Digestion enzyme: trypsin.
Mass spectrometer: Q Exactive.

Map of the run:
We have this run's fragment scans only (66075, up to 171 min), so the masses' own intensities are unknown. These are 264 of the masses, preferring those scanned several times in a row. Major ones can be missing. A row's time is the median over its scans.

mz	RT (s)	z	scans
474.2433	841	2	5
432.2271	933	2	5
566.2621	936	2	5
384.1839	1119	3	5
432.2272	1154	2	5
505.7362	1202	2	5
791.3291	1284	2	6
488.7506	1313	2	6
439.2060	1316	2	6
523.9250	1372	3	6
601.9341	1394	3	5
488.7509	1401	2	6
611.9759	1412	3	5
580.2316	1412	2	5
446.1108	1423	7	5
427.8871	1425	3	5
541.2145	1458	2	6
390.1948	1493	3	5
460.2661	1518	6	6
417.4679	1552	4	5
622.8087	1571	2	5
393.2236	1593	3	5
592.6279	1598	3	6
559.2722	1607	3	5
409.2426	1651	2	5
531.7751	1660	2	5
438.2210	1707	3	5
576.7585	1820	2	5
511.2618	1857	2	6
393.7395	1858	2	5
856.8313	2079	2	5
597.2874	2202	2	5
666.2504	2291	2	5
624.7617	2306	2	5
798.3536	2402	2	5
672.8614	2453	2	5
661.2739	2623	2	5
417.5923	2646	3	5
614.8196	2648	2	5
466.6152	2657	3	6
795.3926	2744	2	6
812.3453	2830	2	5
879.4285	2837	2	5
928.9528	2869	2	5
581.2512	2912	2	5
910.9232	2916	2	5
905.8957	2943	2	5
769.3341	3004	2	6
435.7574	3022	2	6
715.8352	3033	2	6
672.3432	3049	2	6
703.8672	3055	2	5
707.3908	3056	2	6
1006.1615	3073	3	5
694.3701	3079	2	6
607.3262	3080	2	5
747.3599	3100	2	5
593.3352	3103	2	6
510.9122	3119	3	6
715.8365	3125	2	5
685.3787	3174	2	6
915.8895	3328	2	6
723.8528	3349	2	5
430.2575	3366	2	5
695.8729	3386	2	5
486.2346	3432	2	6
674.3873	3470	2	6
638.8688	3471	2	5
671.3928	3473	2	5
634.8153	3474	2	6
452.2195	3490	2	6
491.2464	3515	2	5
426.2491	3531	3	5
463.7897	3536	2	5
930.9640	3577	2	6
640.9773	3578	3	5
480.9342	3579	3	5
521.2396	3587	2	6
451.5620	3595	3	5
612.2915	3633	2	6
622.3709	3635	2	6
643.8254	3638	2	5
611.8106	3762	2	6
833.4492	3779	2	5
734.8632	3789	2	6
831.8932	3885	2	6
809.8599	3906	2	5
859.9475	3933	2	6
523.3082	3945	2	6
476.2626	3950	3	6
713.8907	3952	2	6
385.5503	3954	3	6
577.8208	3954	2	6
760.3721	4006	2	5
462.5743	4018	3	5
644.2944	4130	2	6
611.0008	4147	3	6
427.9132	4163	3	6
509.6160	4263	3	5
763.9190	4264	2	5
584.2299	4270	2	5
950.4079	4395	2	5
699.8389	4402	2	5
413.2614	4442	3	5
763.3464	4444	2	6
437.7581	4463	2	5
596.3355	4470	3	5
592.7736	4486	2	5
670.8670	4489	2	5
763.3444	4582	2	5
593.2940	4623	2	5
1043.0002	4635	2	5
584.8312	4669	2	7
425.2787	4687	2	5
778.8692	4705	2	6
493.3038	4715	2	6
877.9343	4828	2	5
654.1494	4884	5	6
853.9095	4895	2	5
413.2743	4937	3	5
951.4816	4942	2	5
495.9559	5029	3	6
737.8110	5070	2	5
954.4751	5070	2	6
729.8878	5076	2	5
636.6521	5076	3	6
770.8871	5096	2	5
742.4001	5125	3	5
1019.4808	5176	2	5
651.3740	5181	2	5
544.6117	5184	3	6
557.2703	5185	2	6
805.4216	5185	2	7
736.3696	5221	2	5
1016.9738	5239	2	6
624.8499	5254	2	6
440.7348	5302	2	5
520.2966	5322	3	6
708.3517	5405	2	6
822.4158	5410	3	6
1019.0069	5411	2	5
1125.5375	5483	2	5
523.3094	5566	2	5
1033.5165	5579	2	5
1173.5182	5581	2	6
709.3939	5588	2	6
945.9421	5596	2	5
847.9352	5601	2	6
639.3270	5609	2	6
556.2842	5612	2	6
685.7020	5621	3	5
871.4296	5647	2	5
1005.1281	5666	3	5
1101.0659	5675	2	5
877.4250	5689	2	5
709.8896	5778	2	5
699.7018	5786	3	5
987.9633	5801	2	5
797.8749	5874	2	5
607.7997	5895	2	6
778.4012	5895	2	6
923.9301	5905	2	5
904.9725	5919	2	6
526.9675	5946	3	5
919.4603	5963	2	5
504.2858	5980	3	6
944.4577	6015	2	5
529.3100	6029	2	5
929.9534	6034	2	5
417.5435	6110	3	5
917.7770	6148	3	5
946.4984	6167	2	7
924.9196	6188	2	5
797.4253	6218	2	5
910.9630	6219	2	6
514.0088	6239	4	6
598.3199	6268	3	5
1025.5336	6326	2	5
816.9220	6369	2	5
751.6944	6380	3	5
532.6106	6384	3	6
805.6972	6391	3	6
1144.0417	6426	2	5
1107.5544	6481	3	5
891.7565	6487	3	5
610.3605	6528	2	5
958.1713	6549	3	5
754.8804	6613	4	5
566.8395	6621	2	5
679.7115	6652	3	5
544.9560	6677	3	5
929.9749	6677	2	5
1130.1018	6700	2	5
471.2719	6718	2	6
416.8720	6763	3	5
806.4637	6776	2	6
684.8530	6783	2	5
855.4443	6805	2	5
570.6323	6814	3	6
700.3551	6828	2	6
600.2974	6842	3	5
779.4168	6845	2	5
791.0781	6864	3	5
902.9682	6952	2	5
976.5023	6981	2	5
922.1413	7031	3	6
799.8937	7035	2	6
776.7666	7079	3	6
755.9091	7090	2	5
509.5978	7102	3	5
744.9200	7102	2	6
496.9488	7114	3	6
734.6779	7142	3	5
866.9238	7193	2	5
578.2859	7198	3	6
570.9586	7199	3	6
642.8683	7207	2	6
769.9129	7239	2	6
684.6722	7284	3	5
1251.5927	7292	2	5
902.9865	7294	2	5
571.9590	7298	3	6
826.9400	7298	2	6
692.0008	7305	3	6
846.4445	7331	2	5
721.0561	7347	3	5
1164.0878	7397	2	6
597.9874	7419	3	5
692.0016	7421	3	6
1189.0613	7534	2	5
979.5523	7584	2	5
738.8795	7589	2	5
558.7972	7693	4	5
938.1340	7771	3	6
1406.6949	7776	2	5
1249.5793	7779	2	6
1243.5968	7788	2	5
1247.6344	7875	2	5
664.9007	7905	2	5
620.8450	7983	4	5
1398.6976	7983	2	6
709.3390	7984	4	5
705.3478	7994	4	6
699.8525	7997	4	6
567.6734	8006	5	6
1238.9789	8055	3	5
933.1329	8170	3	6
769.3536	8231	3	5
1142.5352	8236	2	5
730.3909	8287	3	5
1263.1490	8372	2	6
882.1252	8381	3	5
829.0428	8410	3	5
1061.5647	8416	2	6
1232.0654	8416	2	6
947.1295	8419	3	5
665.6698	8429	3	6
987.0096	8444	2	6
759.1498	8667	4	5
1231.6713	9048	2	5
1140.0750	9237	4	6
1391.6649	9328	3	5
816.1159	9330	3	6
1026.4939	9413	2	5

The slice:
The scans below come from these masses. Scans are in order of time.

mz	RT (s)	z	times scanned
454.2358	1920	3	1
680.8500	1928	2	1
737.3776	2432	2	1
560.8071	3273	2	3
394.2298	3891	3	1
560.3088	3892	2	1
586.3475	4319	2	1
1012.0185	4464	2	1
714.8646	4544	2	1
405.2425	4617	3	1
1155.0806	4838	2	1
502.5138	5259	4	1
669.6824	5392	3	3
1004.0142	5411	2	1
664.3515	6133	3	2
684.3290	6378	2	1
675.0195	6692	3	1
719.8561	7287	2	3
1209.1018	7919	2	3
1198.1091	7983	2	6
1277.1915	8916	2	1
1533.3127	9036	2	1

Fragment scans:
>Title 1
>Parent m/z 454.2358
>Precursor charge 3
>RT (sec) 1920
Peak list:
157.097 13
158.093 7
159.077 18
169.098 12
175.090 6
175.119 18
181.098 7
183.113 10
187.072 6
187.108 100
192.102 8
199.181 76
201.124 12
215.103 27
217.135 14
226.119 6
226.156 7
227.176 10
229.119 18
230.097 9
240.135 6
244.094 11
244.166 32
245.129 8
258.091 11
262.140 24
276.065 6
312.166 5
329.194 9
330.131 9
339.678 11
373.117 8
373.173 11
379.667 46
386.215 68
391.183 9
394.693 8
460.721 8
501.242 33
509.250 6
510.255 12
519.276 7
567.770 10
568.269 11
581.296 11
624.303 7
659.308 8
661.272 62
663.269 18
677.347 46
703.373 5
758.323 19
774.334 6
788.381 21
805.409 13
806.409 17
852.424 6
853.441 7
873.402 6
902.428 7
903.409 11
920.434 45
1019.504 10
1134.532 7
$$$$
Ions assigned: y2 +DK 262.140; y3 +E 391.183; y4 +K 519.276; y6 +GT 677.347; y7 +Q 805.409; y8 +D 920.434; y8++ 460.721; y9 +V 1019.504; y9++ 510.255; y10 +D 1134.532; y10++ 567.770; b2 +II 227.176; y3-H2O 373.173; y7-NH3 788.381; y7-NH3++ 394.693; y8-H2O 902.428; y8-NH3 903.409; a2 199.181; internal DVD 330.131; y10++ M+1 568.269
Proposed peptide: IIDVDQGTKEDK (prob. 99%)
Likely interfering peptide: FPC[Carbamidomethyl]DGPGR [z=2] - y1 175.119; b2 245.129; y3 329.194; y4 386.215; y5 501.242; y6 661.272; y7 758.323

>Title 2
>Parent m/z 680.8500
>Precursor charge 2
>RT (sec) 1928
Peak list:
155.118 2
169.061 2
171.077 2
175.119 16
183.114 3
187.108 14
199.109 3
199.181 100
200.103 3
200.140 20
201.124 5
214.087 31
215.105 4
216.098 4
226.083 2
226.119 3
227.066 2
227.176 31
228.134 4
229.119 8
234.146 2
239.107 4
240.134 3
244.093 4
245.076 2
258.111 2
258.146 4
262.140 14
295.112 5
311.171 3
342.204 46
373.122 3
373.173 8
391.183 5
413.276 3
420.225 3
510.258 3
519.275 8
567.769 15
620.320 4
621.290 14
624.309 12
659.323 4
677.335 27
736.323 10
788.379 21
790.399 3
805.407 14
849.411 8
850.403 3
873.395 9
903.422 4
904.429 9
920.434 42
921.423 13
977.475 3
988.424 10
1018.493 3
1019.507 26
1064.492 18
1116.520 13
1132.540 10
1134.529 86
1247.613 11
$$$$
Same neutral mass as scan 1, in a different charge state and at about the same time. Recurring here: scan 1's y3, y4, y7, y8, y9, y9++, y10 and y10++.
Ions assigned: y2 +DK 262.140; y3 +E 391.183; y4 +K 519.275; y5 +T 620.320; y7 +QG 805.407; y8 +D 920.434; y9 +V 1019.507; y9++ 510.258; y10 +D 1134.529; y10++ 567.769; y11 +I 1247.613; y11++ 624.309; b2 +II 227.176; b3 +D 342.204; y3-H2O 373.173; y7-NH3 788.379; y10-H2O 1116.520; a2 199.181; internal DV-CO 187.108; internal ID-CO 201.124; internal DV 215.105; internal DQ-CO 216.098; internal ED-H2O 227.066; internal ID 229.119; internal KE-H2O 240.134; internal DQ 244.093; internal ED 245.076; internal KE 258.146
Proposed peptide: IIDVDQGTKEDK (prob. 99%)

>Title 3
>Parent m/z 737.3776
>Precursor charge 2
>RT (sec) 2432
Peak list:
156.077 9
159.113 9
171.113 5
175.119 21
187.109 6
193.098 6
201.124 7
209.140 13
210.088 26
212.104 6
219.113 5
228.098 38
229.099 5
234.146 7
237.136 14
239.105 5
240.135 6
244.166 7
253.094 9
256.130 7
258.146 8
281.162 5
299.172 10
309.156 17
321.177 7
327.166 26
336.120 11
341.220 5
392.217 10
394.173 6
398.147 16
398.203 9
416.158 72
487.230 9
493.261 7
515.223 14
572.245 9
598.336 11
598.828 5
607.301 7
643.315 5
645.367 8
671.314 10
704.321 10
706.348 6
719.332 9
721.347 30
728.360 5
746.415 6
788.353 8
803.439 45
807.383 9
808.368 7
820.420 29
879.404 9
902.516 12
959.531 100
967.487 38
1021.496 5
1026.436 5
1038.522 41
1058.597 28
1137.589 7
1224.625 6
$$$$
Ions assigned: y1 +R 175.119; y6 645.367; y7 +T 746.415; y8 +G 803.439; y9 +V 902.516; y10 +G 959.531; y11 +V 1058.597; y12++ +H 598.336; b3 +YDH 416.158; b4 +V 515.223; b5 +G 572.245; b6 +V 671.314; b3-H2O 398.147; a4 487.230; prec-H2O++ 728.360; internal VGT-H2O 240.135; internal VGT 258.146
Proposed peptide: YDHVGVGTGTVVNR (prob. 99%)

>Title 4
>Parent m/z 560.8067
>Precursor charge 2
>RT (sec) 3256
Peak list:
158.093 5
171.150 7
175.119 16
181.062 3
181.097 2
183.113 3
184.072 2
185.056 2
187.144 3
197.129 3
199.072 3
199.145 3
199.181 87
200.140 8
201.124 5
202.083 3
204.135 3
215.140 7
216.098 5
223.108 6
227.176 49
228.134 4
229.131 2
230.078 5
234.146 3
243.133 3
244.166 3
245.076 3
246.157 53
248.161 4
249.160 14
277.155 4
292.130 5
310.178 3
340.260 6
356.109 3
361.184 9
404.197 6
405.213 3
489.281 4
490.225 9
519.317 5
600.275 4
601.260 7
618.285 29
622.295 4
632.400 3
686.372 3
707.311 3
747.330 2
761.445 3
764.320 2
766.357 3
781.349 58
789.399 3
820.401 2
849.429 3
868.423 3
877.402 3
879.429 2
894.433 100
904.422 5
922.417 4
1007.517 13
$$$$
Ions assigned: y1 +R 175.119; y2 +A 246.157; y3 +D 361.184; y4 +E 490.225; y5 +Q 618.285; y6 +Y 781.349; y7 +L 894.433; y8 +I 1007.517; b2 +II 227.176; b3 +L 340.260; y1-NH3 158.093; y2-NH3 229.131; y5-H2O 600.275; y5-NH3 601.260; y6-NH3 764.320; y7-NH3 877.402; a2 199.181; internal ED 245.076; internal LY-CO 249.160; internal LY 277.155; internal YQ 292.130; internal LYQ 405.213
Proposed peptide: IILYQEDAR (prob. 99%)

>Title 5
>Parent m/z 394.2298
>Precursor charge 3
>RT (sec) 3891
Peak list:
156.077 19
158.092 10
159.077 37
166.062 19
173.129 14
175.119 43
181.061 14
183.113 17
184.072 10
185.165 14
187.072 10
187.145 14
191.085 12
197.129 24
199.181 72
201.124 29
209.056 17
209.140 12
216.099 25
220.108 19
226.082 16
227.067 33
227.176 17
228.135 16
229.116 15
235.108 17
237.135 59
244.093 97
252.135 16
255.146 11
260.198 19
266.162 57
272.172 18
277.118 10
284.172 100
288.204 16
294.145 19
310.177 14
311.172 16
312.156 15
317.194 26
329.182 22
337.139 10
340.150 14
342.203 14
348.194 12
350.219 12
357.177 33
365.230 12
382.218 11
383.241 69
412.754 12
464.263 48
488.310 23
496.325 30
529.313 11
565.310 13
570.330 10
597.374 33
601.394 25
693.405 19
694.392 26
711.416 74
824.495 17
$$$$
Ions assigned: y6 711.416; y7 +L 824.495; y7++ 412.754; b2 +LN 228.135; b3 +E 357.177; y6-NH3 694.392; b3-NH3 340.150; a3 329.182
Proposed peptide: LNELKQNPPK (prob. 90%)

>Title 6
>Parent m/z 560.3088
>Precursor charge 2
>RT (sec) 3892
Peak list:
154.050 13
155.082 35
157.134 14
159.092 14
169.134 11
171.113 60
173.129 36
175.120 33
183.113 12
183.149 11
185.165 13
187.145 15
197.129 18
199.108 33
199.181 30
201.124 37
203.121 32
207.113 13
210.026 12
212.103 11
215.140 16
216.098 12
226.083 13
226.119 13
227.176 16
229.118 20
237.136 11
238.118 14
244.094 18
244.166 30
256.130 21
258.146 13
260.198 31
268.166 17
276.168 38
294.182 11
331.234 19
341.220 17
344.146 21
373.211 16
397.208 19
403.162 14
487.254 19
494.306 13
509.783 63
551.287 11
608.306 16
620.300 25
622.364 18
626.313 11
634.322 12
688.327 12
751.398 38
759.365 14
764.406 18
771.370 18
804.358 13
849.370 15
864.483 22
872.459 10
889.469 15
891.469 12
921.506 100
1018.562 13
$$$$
Ions assigned: y2 +IK 260.198; y3 +A 331.234; y4 +Y 494.306; y5 +Q 622.364; y6 +E 751.398; y7 +L 864.483; y8 +G 921.506; y9 +P 1018.562; y9++ 509.783; b2 +TP 199.108; b3 +G 256.130; b6 +LEQ 626.313; b3-H2O 238.118; b6-H2O 608.306; b7-H2O 771.370; a2 171.113; internal PGL 268.166; internal PGLE 397.208; internal PGLEQY 688.327
Proposed peptide: TPGLEQYAIK (prob. 99%)

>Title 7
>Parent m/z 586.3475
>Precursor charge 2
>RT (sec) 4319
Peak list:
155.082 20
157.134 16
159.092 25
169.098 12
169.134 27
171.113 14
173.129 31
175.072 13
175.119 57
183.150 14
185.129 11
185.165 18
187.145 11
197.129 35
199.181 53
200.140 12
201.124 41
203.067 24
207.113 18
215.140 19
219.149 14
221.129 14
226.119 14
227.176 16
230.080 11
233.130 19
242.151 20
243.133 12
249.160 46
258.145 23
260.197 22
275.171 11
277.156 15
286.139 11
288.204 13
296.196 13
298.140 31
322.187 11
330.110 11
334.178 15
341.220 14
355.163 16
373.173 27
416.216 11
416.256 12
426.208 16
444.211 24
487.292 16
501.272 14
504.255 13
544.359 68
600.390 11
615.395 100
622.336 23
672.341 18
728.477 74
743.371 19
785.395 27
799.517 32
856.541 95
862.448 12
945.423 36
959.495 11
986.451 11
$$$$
Ions assigned: y5 544.359; y6 +A 615.395; y7 +L 728.477; y8 +A 799.517; y9 +G 856.541; b2 +DS 203.067; b4 +LG 373.173; b5 +A 444.211; b3-H2O 298.140; b4-H2O 355.163; a2 175.072; a5 416.216; internal LGA 242.151; internal SLG 258.145
Proposed peptide: DSLGALAGAIRK (prob. 99%)

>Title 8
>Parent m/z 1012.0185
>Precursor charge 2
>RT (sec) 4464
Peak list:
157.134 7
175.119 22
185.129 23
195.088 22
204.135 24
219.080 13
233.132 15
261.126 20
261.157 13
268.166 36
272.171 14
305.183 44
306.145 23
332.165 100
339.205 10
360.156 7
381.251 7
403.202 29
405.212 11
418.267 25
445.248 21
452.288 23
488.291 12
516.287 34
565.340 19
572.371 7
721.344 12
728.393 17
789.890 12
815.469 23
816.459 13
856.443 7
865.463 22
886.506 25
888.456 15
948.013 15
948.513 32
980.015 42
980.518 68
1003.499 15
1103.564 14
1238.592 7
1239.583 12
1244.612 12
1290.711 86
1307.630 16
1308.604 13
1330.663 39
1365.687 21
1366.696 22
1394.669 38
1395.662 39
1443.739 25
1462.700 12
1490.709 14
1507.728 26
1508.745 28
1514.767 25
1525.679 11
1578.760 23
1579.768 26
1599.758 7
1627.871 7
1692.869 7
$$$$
Ions assigned: y2 +GK 204.135; y3 +T 305.183; y4 +L 418.267; y5 +F 565.340; y6 +Y 728.393; y7 +H 865.463; y9 +TH 1103.564; y11 +GM[Oxidation] 1307.630; y12 +S 1394.669; y13 +I 1507.728; y14 +A 1578.760; y14++ 789.890; b2 +LA 185.129; b3 +M[Oxidation] 332.165; b4 +I 445.248; b5 +A 516.287; y12-CH4SO 1330.663; y13-CH4SO 1443.739; y13-NH3 1490.709; y15-CH4SO 1627.871; b3-CH4SO 268.166; b4-CH4SO 381.251; b5-CH4SO 452.288; a2 157.134; a5 488.291; prec-CH4SO++ 980.015; prec-NH3++ 1003.499; internal AM[Oxidation]IA 403.202; prec-CH4SO++ M+1 980.518; y12 M+1 1395.662; y14 M+1 1579.768
Proposed peptide: LAM[Oxidation]IAISGM[Oxidation]THHYFLTGK (prob. 99%)

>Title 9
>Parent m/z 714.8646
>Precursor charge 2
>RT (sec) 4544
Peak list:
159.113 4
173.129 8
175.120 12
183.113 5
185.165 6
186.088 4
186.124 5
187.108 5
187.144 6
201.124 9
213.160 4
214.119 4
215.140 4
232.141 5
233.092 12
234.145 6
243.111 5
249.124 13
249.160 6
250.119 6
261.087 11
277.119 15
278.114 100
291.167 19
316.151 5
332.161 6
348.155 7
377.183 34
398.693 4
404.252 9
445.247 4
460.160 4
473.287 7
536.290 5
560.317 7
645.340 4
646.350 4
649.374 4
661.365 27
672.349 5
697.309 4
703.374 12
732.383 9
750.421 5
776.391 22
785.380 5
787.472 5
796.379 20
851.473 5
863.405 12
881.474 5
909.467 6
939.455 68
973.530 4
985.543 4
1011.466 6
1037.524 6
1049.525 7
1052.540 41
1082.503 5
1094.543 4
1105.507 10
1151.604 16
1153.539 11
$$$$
Ions assigned: y1 +R 175.120; y2 +G 232.141; y5 +GAI 473.287; y6 +S 560.317; y7 +T 661.365; y10 +VYE 1052.540; y11 +V 1151.604; b2 +YN 278.114; b3 +V 377.183; b2-NH3 261.087; a2 250.119
Proposed peptide: YNVVYETSGAIGR (prob. 99%)

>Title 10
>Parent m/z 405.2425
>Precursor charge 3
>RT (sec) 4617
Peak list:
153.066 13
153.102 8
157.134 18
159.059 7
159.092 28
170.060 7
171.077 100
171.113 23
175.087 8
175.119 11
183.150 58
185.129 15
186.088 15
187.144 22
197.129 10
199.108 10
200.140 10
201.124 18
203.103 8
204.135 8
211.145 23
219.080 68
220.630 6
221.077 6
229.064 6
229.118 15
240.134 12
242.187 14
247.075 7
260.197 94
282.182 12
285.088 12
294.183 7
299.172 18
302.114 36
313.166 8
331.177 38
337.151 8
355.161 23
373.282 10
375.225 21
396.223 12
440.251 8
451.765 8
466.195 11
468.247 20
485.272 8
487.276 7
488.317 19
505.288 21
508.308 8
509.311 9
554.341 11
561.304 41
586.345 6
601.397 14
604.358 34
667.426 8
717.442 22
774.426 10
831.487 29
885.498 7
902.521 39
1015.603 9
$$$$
Ions assigned: y3 +RW[Oxidation]K 505.288; y4 +V 604.358; y5 +L 717.442; y6 +N 831.487; y7 +A 902.521; y7++ 451.765; y8 +L 1015.603; y8++ 508.308; b2 +TP 199.108; y2-H2O 331.177; y3-H2O 487.276; y4-H2O 586.345; y7-NH3 885.498; b3-H2O 294.183; a2 171.113; internal PLA 282.182; internal LAN 299.172; internal PLAN 396.223; internal PLANL 509.311; Imm-W 159.092
Proposed peptide: TPLANLVRW[Oxidation]K (prob. 75%)

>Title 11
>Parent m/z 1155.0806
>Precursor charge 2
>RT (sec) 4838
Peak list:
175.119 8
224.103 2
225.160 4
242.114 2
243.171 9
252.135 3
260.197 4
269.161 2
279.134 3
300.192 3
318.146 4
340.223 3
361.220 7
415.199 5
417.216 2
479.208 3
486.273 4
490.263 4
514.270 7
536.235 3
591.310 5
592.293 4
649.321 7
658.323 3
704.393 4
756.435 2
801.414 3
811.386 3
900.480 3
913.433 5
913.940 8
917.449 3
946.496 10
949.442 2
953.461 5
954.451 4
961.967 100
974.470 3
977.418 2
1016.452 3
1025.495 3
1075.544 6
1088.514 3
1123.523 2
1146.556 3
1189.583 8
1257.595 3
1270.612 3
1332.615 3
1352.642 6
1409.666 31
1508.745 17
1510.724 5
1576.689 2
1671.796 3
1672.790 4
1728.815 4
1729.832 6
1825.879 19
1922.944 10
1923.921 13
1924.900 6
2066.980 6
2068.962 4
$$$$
Ions assigned: no ion series assigned
Proposed peptide: no peptide assigned

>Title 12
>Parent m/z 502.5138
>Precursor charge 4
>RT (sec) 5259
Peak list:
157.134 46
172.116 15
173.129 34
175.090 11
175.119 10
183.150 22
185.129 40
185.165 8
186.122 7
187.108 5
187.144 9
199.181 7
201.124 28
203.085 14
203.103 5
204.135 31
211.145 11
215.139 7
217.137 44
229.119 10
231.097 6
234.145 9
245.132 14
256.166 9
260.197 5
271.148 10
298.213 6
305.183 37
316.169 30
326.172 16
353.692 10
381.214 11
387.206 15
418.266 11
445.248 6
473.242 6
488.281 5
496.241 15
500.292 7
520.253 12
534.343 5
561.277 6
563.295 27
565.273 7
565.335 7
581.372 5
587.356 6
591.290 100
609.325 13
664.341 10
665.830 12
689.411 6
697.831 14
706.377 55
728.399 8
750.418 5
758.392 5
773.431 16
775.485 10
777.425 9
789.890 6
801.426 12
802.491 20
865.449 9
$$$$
Compared with scan 8, this peptide measures about 16.00 Da lighter. Recurring here: scan 8's b2, y2, y3, y4, y5, y6 and y14++. Moved by the same mass: scan 8's b3 to 316.169, b5 to 500.292.
Ions assigned: y2 +GK 204.135; y3 +T 305.183; y4 +L 418.266; y5 +F 565.335; y6 +Y 728.399; y12++ 697.831; y14++ +AI 789.890; b2 +LA 185.129; b3 +M 316.169; b5 +IA 500.292; y2-NH3 187.108; y4-NH3++ 201.124; y12-CH4SO++ 665.830; a2 157.134; internal IAI 298.213; internal AMIA 387.206
Proposed peptide: LAMIAISGM[Oxidation]THHYFLTGK (prob. 98%)

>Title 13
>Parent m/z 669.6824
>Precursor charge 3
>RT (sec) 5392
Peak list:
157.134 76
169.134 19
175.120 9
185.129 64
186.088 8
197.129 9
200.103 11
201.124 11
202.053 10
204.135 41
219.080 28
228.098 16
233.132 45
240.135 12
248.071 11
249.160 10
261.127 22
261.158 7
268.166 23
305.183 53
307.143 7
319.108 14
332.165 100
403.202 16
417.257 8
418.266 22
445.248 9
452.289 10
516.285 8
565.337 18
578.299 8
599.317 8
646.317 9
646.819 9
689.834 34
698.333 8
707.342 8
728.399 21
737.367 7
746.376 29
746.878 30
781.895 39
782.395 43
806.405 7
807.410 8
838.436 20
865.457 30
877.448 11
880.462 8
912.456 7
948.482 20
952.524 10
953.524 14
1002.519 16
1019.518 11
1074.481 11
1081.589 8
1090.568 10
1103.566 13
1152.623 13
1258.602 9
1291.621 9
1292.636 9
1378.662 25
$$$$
Same neutral mass as scan 12, at another charge, but 2 min later. A modification may sit on another residue here, which would move the fragments between the two sites. The peaks in common include scan 12's b2, y2, y3, y4, y5 and y6.
Ions assigned: y2 +GK 204.135; y3 +T 305.183; y4 +L 418.266; y5 +F 565.337; y6 +Y 728.399; y7 +H 865.457; y8 +H 1002.519; y9 +T 1103.566; y11 +GM 1291.621; y11++ 646.317; y12 +S 1378.662; y12++ 689.834; y13++ +I 746.376; y14++ +A 781.895; y15++ +I 838.436; b2 +LA 185.129; b3 +M[Oxidation] 332.165; b4 +I 445.248; b5 +A 516.285; y4-NH3++ 201.124; y13-H2O++ 737.367; b3-CH4SO 268.166; b5-CH4SO 452.289; a2 157.134; a4 417.257; internal AM[Oxidation] 219.080; internal M[Oxidation]I-CO 233.132; internal M[Oxidation]I 261.127; internal FL 261.158; internal AM[Oxidation]IA 403.202; y11++ M+1 646.819; y13++ M+1 746.878; y14++ M+1 782.395
Proposed peptide: LAM[Oxidation]IAISGMTHHYFLTGK (prob. 99%)

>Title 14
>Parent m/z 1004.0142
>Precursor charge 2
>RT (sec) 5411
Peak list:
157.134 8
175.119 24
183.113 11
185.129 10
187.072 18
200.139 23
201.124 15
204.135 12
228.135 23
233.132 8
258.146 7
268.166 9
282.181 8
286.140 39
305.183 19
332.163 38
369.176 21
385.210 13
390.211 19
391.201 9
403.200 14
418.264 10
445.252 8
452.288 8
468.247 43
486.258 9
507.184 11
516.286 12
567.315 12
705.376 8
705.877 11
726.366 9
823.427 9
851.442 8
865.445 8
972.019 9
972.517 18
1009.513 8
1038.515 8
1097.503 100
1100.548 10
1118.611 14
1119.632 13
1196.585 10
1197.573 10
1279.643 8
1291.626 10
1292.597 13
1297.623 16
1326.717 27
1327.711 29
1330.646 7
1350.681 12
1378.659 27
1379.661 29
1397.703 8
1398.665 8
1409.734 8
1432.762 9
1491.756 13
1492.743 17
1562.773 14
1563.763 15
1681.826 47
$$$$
The same neutral mass as scan 13, in a different charge state and at about the same time. Recurring here: that scan's b4, b5, y2, y3, y4, y7, y11 and y12.
Ions assigned: y2 +GK 204.135; y3 +T 305.183; y4 +L 418.264; y7 +HYF 865.445; y11 1291.626; y12 +S 1378.659; y13 +I 1491.756; y14 +A 1562.773; b2 +LA 185.129; b3 +M[Oxidation] 332.163; b4 +I 445.252; b5 +A 516.286; b12 1279.643; b3-CH4SO 268.166; b5-CH4SO 452.288; a2 157.134; prec-CH4SO++ 972.019; prec-CH4SO++ M+1 972.517; y12 M+1 1379.661; y14 M+1 1563.763
Proposed peptide: LAM[Oxidation]IAISGMTHHYFLTGK (prob. 99%)

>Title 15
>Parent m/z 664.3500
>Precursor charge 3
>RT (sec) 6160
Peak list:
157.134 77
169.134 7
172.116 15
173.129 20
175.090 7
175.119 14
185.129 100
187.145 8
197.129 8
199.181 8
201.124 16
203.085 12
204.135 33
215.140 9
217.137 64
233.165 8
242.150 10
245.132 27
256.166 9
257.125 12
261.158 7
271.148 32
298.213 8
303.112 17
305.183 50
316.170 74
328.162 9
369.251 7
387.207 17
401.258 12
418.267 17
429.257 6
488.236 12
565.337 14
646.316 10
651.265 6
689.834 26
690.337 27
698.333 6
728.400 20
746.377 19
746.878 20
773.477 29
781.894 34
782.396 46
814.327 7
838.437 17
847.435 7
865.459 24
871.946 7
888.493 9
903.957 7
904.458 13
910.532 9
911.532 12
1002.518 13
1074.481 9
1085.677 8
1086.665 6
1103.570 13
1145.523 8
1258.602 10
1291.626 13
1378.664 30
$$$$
Compared with scan 14, this peptide measures about 15.99 Da lighter. Shared peaks include that scan's b2, y2, y3, y4, y7, y11 and y12. Shifted by that mass: that scan's b3 to 316.170, b4 to 429.257.
Ions assigned: y2 +GK 204.135; y3 +T 305.183; y4 +L 418.267; y5 +F 565.337; y6 +Y 728.400; y7 +H 865.459; y8 +H 1002.518; y9 +T 1103.570; y11 +GM 1291.626; y11++ 646.316; y12 +S 1378.664; y12++ 689.834; y13++ +I 746.377; y14++ +A 781.894; y15++ +I 838.437; y16++ +M 903.957; b2 +LA 185.129; b3 +M 316.170; b4 +I 429.257; y4-NH3++ 201.124; a2 157.134; a4 401.258; internal AM-CO 175.090; internal LT-CO 187.145; internal LT-H2O 197.129; internal AM 203.085; internal LT 215.140; internal MI-CO 217.137; internal FL-CO 233.165; internal MI 245.132; internal FL 261.158; internal IAI 298.213; internal AMIA 387.207; y12++ M+1 690.337; y13++ M+1 746.878; y14++ M+1 782.396; y16++ M+1 904.458
Proposed peptide: LAMIAISGMTHHYFLTGK (prob. 99%)

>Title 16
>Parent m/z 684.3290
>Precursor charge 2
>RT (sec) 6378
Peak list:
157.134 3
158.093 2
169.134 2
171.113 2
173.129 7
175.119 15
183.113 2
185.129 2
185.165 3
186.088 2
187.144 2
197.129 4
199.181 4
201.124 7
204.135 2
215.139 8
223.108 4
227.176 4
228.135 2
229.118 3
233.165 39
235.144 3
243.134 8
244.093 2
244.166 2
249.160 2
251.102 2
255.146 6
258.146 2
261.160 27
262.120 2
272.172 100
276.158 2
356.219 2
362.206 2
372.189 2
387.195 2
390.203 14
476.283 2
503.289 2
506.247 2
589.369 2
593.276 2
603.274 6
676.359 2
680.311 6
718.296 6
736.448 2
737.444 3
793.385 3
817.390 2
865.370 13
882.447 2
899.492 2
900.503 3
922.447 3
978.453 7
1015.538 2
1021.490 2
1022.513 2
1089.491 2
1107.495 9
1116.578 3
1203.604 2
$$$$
Ions assigned: y1 +R 175.119; y2 +P 272.172; y3 +D 387.195; y5 +SE 603.274; y6 +D 718.296; y7 +F 865.370; y8 +L 978.453; y9 +E 1107.495; b2 +FL 261.160; b3 +E 390.203; b4 +L 503.289; y1-NH3 158.093; y2-NH3 255.146; y9-H2O 1089.491; b3-H2O 372.189; a2 233.165; a3 362.206; internal LE-CO 215.139; internal LE 243.134; internal LEL 356.219
Proposed peptide: FLELFDSEDPR (prob. 99%)

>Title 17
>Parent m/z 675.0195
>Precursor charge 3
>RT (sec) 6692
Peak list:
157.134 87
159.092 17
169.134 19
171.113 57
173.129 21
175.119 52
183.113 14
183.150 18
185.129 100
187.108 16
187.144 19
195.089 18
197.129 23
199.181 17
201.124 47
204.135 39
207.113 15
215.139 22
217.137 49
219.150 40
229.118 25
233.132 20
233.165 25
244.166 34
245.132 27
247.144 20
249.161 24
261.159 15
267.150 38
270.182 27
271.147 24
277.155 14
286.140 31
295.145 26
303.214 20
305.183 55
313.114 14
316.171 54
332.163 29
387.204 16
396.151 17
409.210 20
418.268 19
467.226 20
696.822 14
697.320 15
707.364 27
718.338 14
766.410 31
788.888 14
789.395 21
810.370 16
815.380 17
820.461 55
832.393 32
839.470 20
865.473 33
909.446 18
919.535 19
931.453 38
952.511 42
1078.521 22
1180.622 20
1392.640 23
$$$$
Ions assigned: y2 +GK 204.135; y3 +T 305.183; y4 +L 418.268; b2 +LA 185.129; b3 +M 316.171; y2-NH3 187.108; y4-NH3++ 201.124; y12-H2O 1392.640; y12-H2O++ 696.822; y12-NH3++ 697.320; y14-H2O++ 788.888; a2 157.134; internal AMIA 387.204; y14-H2O++ M+1 789.395
Proposed peptide: LAMIAISGM[Dioxidation]THHYFLTGK (prob. 40%)

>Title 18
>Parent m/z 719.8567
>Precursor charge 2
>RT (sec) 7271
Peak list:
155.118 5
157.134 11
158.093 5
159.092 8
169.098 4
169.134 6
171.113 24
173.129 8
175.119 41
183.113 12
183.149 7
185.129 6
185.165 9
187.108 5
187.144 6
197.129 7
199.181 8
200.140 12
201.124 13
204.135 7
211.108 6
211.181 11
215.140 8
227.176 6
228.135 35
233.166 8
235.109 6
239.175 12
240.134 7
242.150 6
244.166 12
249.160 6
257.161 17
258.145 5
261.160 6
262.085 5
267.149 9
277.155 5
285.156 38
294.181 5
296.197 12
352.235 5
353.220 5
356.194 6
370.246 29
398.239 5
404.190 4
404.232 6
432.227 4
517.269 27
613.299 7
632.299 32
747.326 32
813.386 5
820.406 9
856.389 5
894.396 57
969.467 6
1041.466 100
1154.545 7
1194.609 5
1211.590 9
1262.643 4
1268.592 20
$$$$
Ions assigned: y1 +R 175.119; y3 +ND 404.190; y4 +L 517.269; y5 +D 632.299; y6 +D 747.326; y7 +F 894.396; y8 +F 1041.466; y9 +I 1154.545; y11 +GG 1268.592; b2 +GL 171.113; b3 +G 228.135; b4 +G 285.156; b5 +I 398.239; y1-NH3 158.093; b4-H2O 267.149; a3 200.140; a4 257.161; a5 370.246; internal IF-CO 233.166; internal IF 261.160
Proposed peptide: GLGGIFFDDLNDR (prob. 99%)

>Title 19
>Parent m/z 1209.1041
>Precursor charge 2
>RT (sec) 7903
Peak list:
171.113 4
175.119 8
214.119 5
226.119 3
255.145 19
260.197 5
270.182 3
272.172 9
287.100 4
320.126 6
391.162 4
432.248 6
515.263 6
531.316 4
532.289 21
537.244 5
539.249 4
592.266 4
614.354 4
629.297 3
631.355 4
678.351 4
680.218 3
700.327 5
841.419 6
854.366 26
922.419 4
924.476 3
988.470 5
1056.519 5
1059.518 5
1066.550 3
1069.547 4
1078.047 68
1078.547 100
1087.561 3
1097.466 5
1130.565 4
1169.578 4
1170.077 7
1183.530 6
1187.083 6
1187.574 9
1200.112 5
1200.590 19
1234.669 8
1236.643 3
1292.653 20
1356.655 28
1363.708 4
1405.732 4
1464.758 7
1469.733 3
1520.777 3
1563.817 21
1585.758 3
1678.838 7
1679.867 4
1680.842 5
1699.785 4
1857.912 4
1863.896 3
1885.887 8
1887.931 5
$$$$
Ions assigned: y1 +R 175.119; y2 +P 272.172; y4 +PY 532.289; y5 +V 631.355; y10 1234.669; y11 +E 1363.708; y12 +T 1464.758; y13 +V 1563.817; y19++ 1078.047; b3 +FDG 320.126; b4 +A 391.162; b8 854.366; b11 +VTE 1183.530; b17 1885.887; y2-NH3 255.145; y4-NH3 515.263; y19-NH3++ 1069.547; b7-NH3 700.327; a17 1857.912; prec-NH3++ 1200.590; internal NV 214.119; y19++ M+1 1078.547
Proposed peptide: FDGALNVDVTEFQTNLVPYPR + a sodium ion in place of a proton (+21.982 Da) (site open) (prob. 90%)

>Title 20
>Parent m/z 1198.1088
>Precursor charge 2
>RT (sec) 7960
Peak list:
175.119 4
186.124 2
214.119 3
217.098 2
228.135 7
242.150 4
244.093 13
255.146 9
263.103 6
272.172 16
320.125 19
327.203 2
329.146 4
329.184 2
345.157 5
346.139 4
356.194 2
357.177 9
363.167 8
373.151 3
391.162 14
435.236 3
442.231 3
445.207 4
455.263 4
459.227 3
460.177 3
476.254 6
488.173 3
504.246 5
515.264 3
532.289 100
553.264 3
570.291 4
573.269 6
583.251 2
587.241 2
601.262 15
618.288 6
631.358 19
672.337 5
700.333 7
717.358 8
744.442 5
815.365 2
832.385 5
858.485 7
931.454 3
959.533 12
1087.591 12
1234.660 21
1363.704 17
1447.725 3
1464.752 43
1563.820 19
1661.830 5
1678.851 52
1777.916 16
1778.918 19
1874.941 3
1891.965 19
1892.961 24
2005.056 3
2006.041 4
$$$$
Relative to scan 19, this peptide measures about 21.99 Da lighter. Shared peaks include that scan's y1, y2, y4, y5, y10, y11, y12 and y13. Shifted by that mass: that scan's b8 to 832.385.
Ions assigned: y1 +R 175.119; y2 +P 272.172; y3 +Y 435.236; y4 +P 532.289; y5 +V 631.358; y6 +L 744.442; y7 +N 858.485; y8 +T 959.533; y9 +Q 1087.591; y10 +F 1234.660; y11 +E 1363.704; y12 +T 1464.752; y13 +V 1563.820; y14 +D 1678.851; y15 +V 1777.916; y16 +N 1891.965; y17 +L 2005.056; b2 +FD 263.103; b3 +G 320.125; b4 +A 391.162; b5 +L 504.246; b6 +N 618.288; b7 +V 717.358; b8 +D 832.385; b9 +V 931.454; y2-NH3 255.146; y4-NH3 515.264; y12-NH3 1447.725; y14-NH3 1661.830; y16-NH3 1874.941; b4-H2O 373.151; b6-NH3 601.262; b7-NH3 700.333; b8-NH3 815.365; a4 363.167; a5 476.254; internal NV-CO 186.124; internal NV 214.119; internal LN 228.135; internal GAL 242.150; internal DGA 244.093; internal LNV 327.203; internal NVD 329.146; internal TNL 329.184; internal GALN 356.194; internal DGAL 357.177; internal LNVD 442.231; y15 M+1 1778.918; y16 M+1 1892.961
Proposed peptide: FDGALNVDVTEFQTNLVPYPR (prob. 99%)

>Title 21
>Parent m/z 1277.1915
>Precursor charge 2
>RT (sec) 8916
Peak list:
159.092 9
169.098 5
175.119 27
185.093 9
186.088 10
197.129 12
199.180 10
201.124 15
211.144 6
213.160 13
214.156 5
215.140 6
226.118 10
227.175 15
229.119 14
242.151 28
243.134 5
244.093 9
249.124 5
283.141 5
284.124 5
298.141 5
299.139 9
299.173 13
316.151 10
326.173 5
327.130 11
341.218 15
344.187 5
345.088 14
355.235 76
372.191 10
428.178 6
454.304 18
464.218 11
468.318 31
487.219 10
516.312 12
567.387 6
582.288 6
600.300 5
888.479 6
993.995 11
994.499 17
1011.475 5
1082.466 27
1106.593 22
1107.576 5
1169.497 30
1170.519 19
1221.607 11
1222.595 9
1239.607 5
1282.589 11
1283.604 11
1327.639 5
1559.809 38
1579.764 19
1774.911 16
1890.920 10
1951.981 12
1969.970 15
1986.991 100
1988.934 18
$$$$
Ions assigned: y1 +R 175.119; y4 +DIL 516.312; y8 888.479; y10 +AF 1106.593; y11 +D 1221.607; y14 +PLQ 1559.809; y16 +NT 1774.911; y18 +PD 1986.991; y18++ 993.995; b2 +LL 227.175; b3 +Q 355.235; b4 +I 468.318; b5 +V 567.387; a2 199.180; internal VP 197.129; internal DI-CO 201.124; internal PL 211.144; internal IV 213.160; internal LQ-CO 214.156; internal DI 229.119; internal LQ 242.151; internal QD 244.093; internal PDN 327.130; internal QIV 341.218; internal PDNT 428.178; internal LQIV 454.304; y18++ M+1 994.499
Proposed peptide: LLQIVPDNTPLQDAFSVADDILR (prob. 99%)

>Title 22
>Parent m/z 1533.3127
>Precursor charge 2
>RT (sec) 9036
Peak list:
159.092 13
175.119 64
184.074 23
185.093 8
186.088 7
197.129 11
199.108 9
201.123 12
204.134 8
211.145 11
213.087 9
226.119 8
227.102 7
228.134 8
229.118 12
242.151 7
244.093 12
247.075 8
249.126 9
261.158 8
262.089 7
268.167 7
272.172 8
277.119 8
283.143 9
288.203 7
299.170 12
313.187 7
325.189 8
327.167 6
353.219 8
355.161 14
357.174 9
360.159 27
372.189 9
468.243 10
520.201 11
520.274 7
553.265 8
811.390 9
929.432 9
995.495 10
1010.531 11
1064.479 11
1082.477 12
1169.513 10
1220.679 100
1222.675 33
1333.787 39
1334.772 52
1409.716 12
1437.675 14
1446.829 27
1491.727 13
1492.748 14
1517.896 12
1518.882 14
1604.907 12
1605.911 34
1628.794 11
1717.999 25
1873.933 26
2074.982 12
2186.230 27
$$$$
Ions assigned: y1 +R 175.119; y2 +L 288.203; y8 1010.531; y10 +PL 1220.679; y12 +IL 1446.829; y13 +A 1517.896; y14 +S 1604.907; y15 +L 1717.999; b2 +DM 247.075; b3 +I 360.159; internal GQI 299.170; internal PEQ 355.161; internal PEQI 468.243; internal FEQD 520.201; y14 M+1 1605.911
Proposed peptide: DMIFEQDPEQILSAILPLYFNGQILR with an M+2 precursor (prob. 65%); alternatively DMIFEQDPEQ[Deamidated]ILSAILPLYFNGQILR with an M+1 precursor (prob. 25%)
Either deamidation, or the instrument picked a heavier isotope.

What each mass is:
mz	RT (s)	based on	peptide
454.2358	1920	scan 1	IIDVDQGTKEDK
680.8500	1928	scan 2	IIDVDQGTKEDK
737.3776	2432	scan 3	YDHVGVGTGTVVNR
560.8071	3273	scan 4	IILYQEDAR
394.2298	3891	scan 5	LNELKQNPPK
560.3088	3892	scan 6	TPGLEQYAIK
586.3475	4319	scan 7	DSLGALAGAIRK
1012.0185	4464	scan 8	LAM[Oxidation]IAISGM[Oxidation]THHYFLTGK
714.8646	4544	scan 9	YNVVYETSGAIGR
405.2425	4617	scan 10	TPLANLVRW[Oxidation]K (uncertain)
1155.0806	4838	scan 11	unknown
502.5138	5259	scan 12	LAMIAISGM[Oxidation]THHYFLTGK
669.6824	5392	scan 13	LAM[Oxidation]IAISGMTHHYFLTGK
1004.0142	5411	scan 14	LAM[Oxidation]IAISGMTHHYFLTGK
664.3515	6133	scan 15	LAMIAISGMTHHYFLTGK
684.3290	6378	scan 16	FLELFDSEDPR
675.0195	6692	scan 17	LAMIAISGM[Dioxidation]THHYFLTGK (only a guess)
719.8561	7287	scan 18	GLGGIFFDDLNDR
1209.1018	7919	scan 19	FDGALNVDVTEFQTNLVPYPR with a sodium ion in place of a proton (+21.982 Da) (unlocalised)
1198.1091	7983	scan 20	FDGALNVDVTEFQTNLVPYPR
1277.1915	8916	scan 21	LLQIVPDNTPLQDAFSVADDILR
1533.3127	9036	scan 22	DMIFEQDPEQILSAILPLYFNGQILR with an M+2 precursor (uncertain)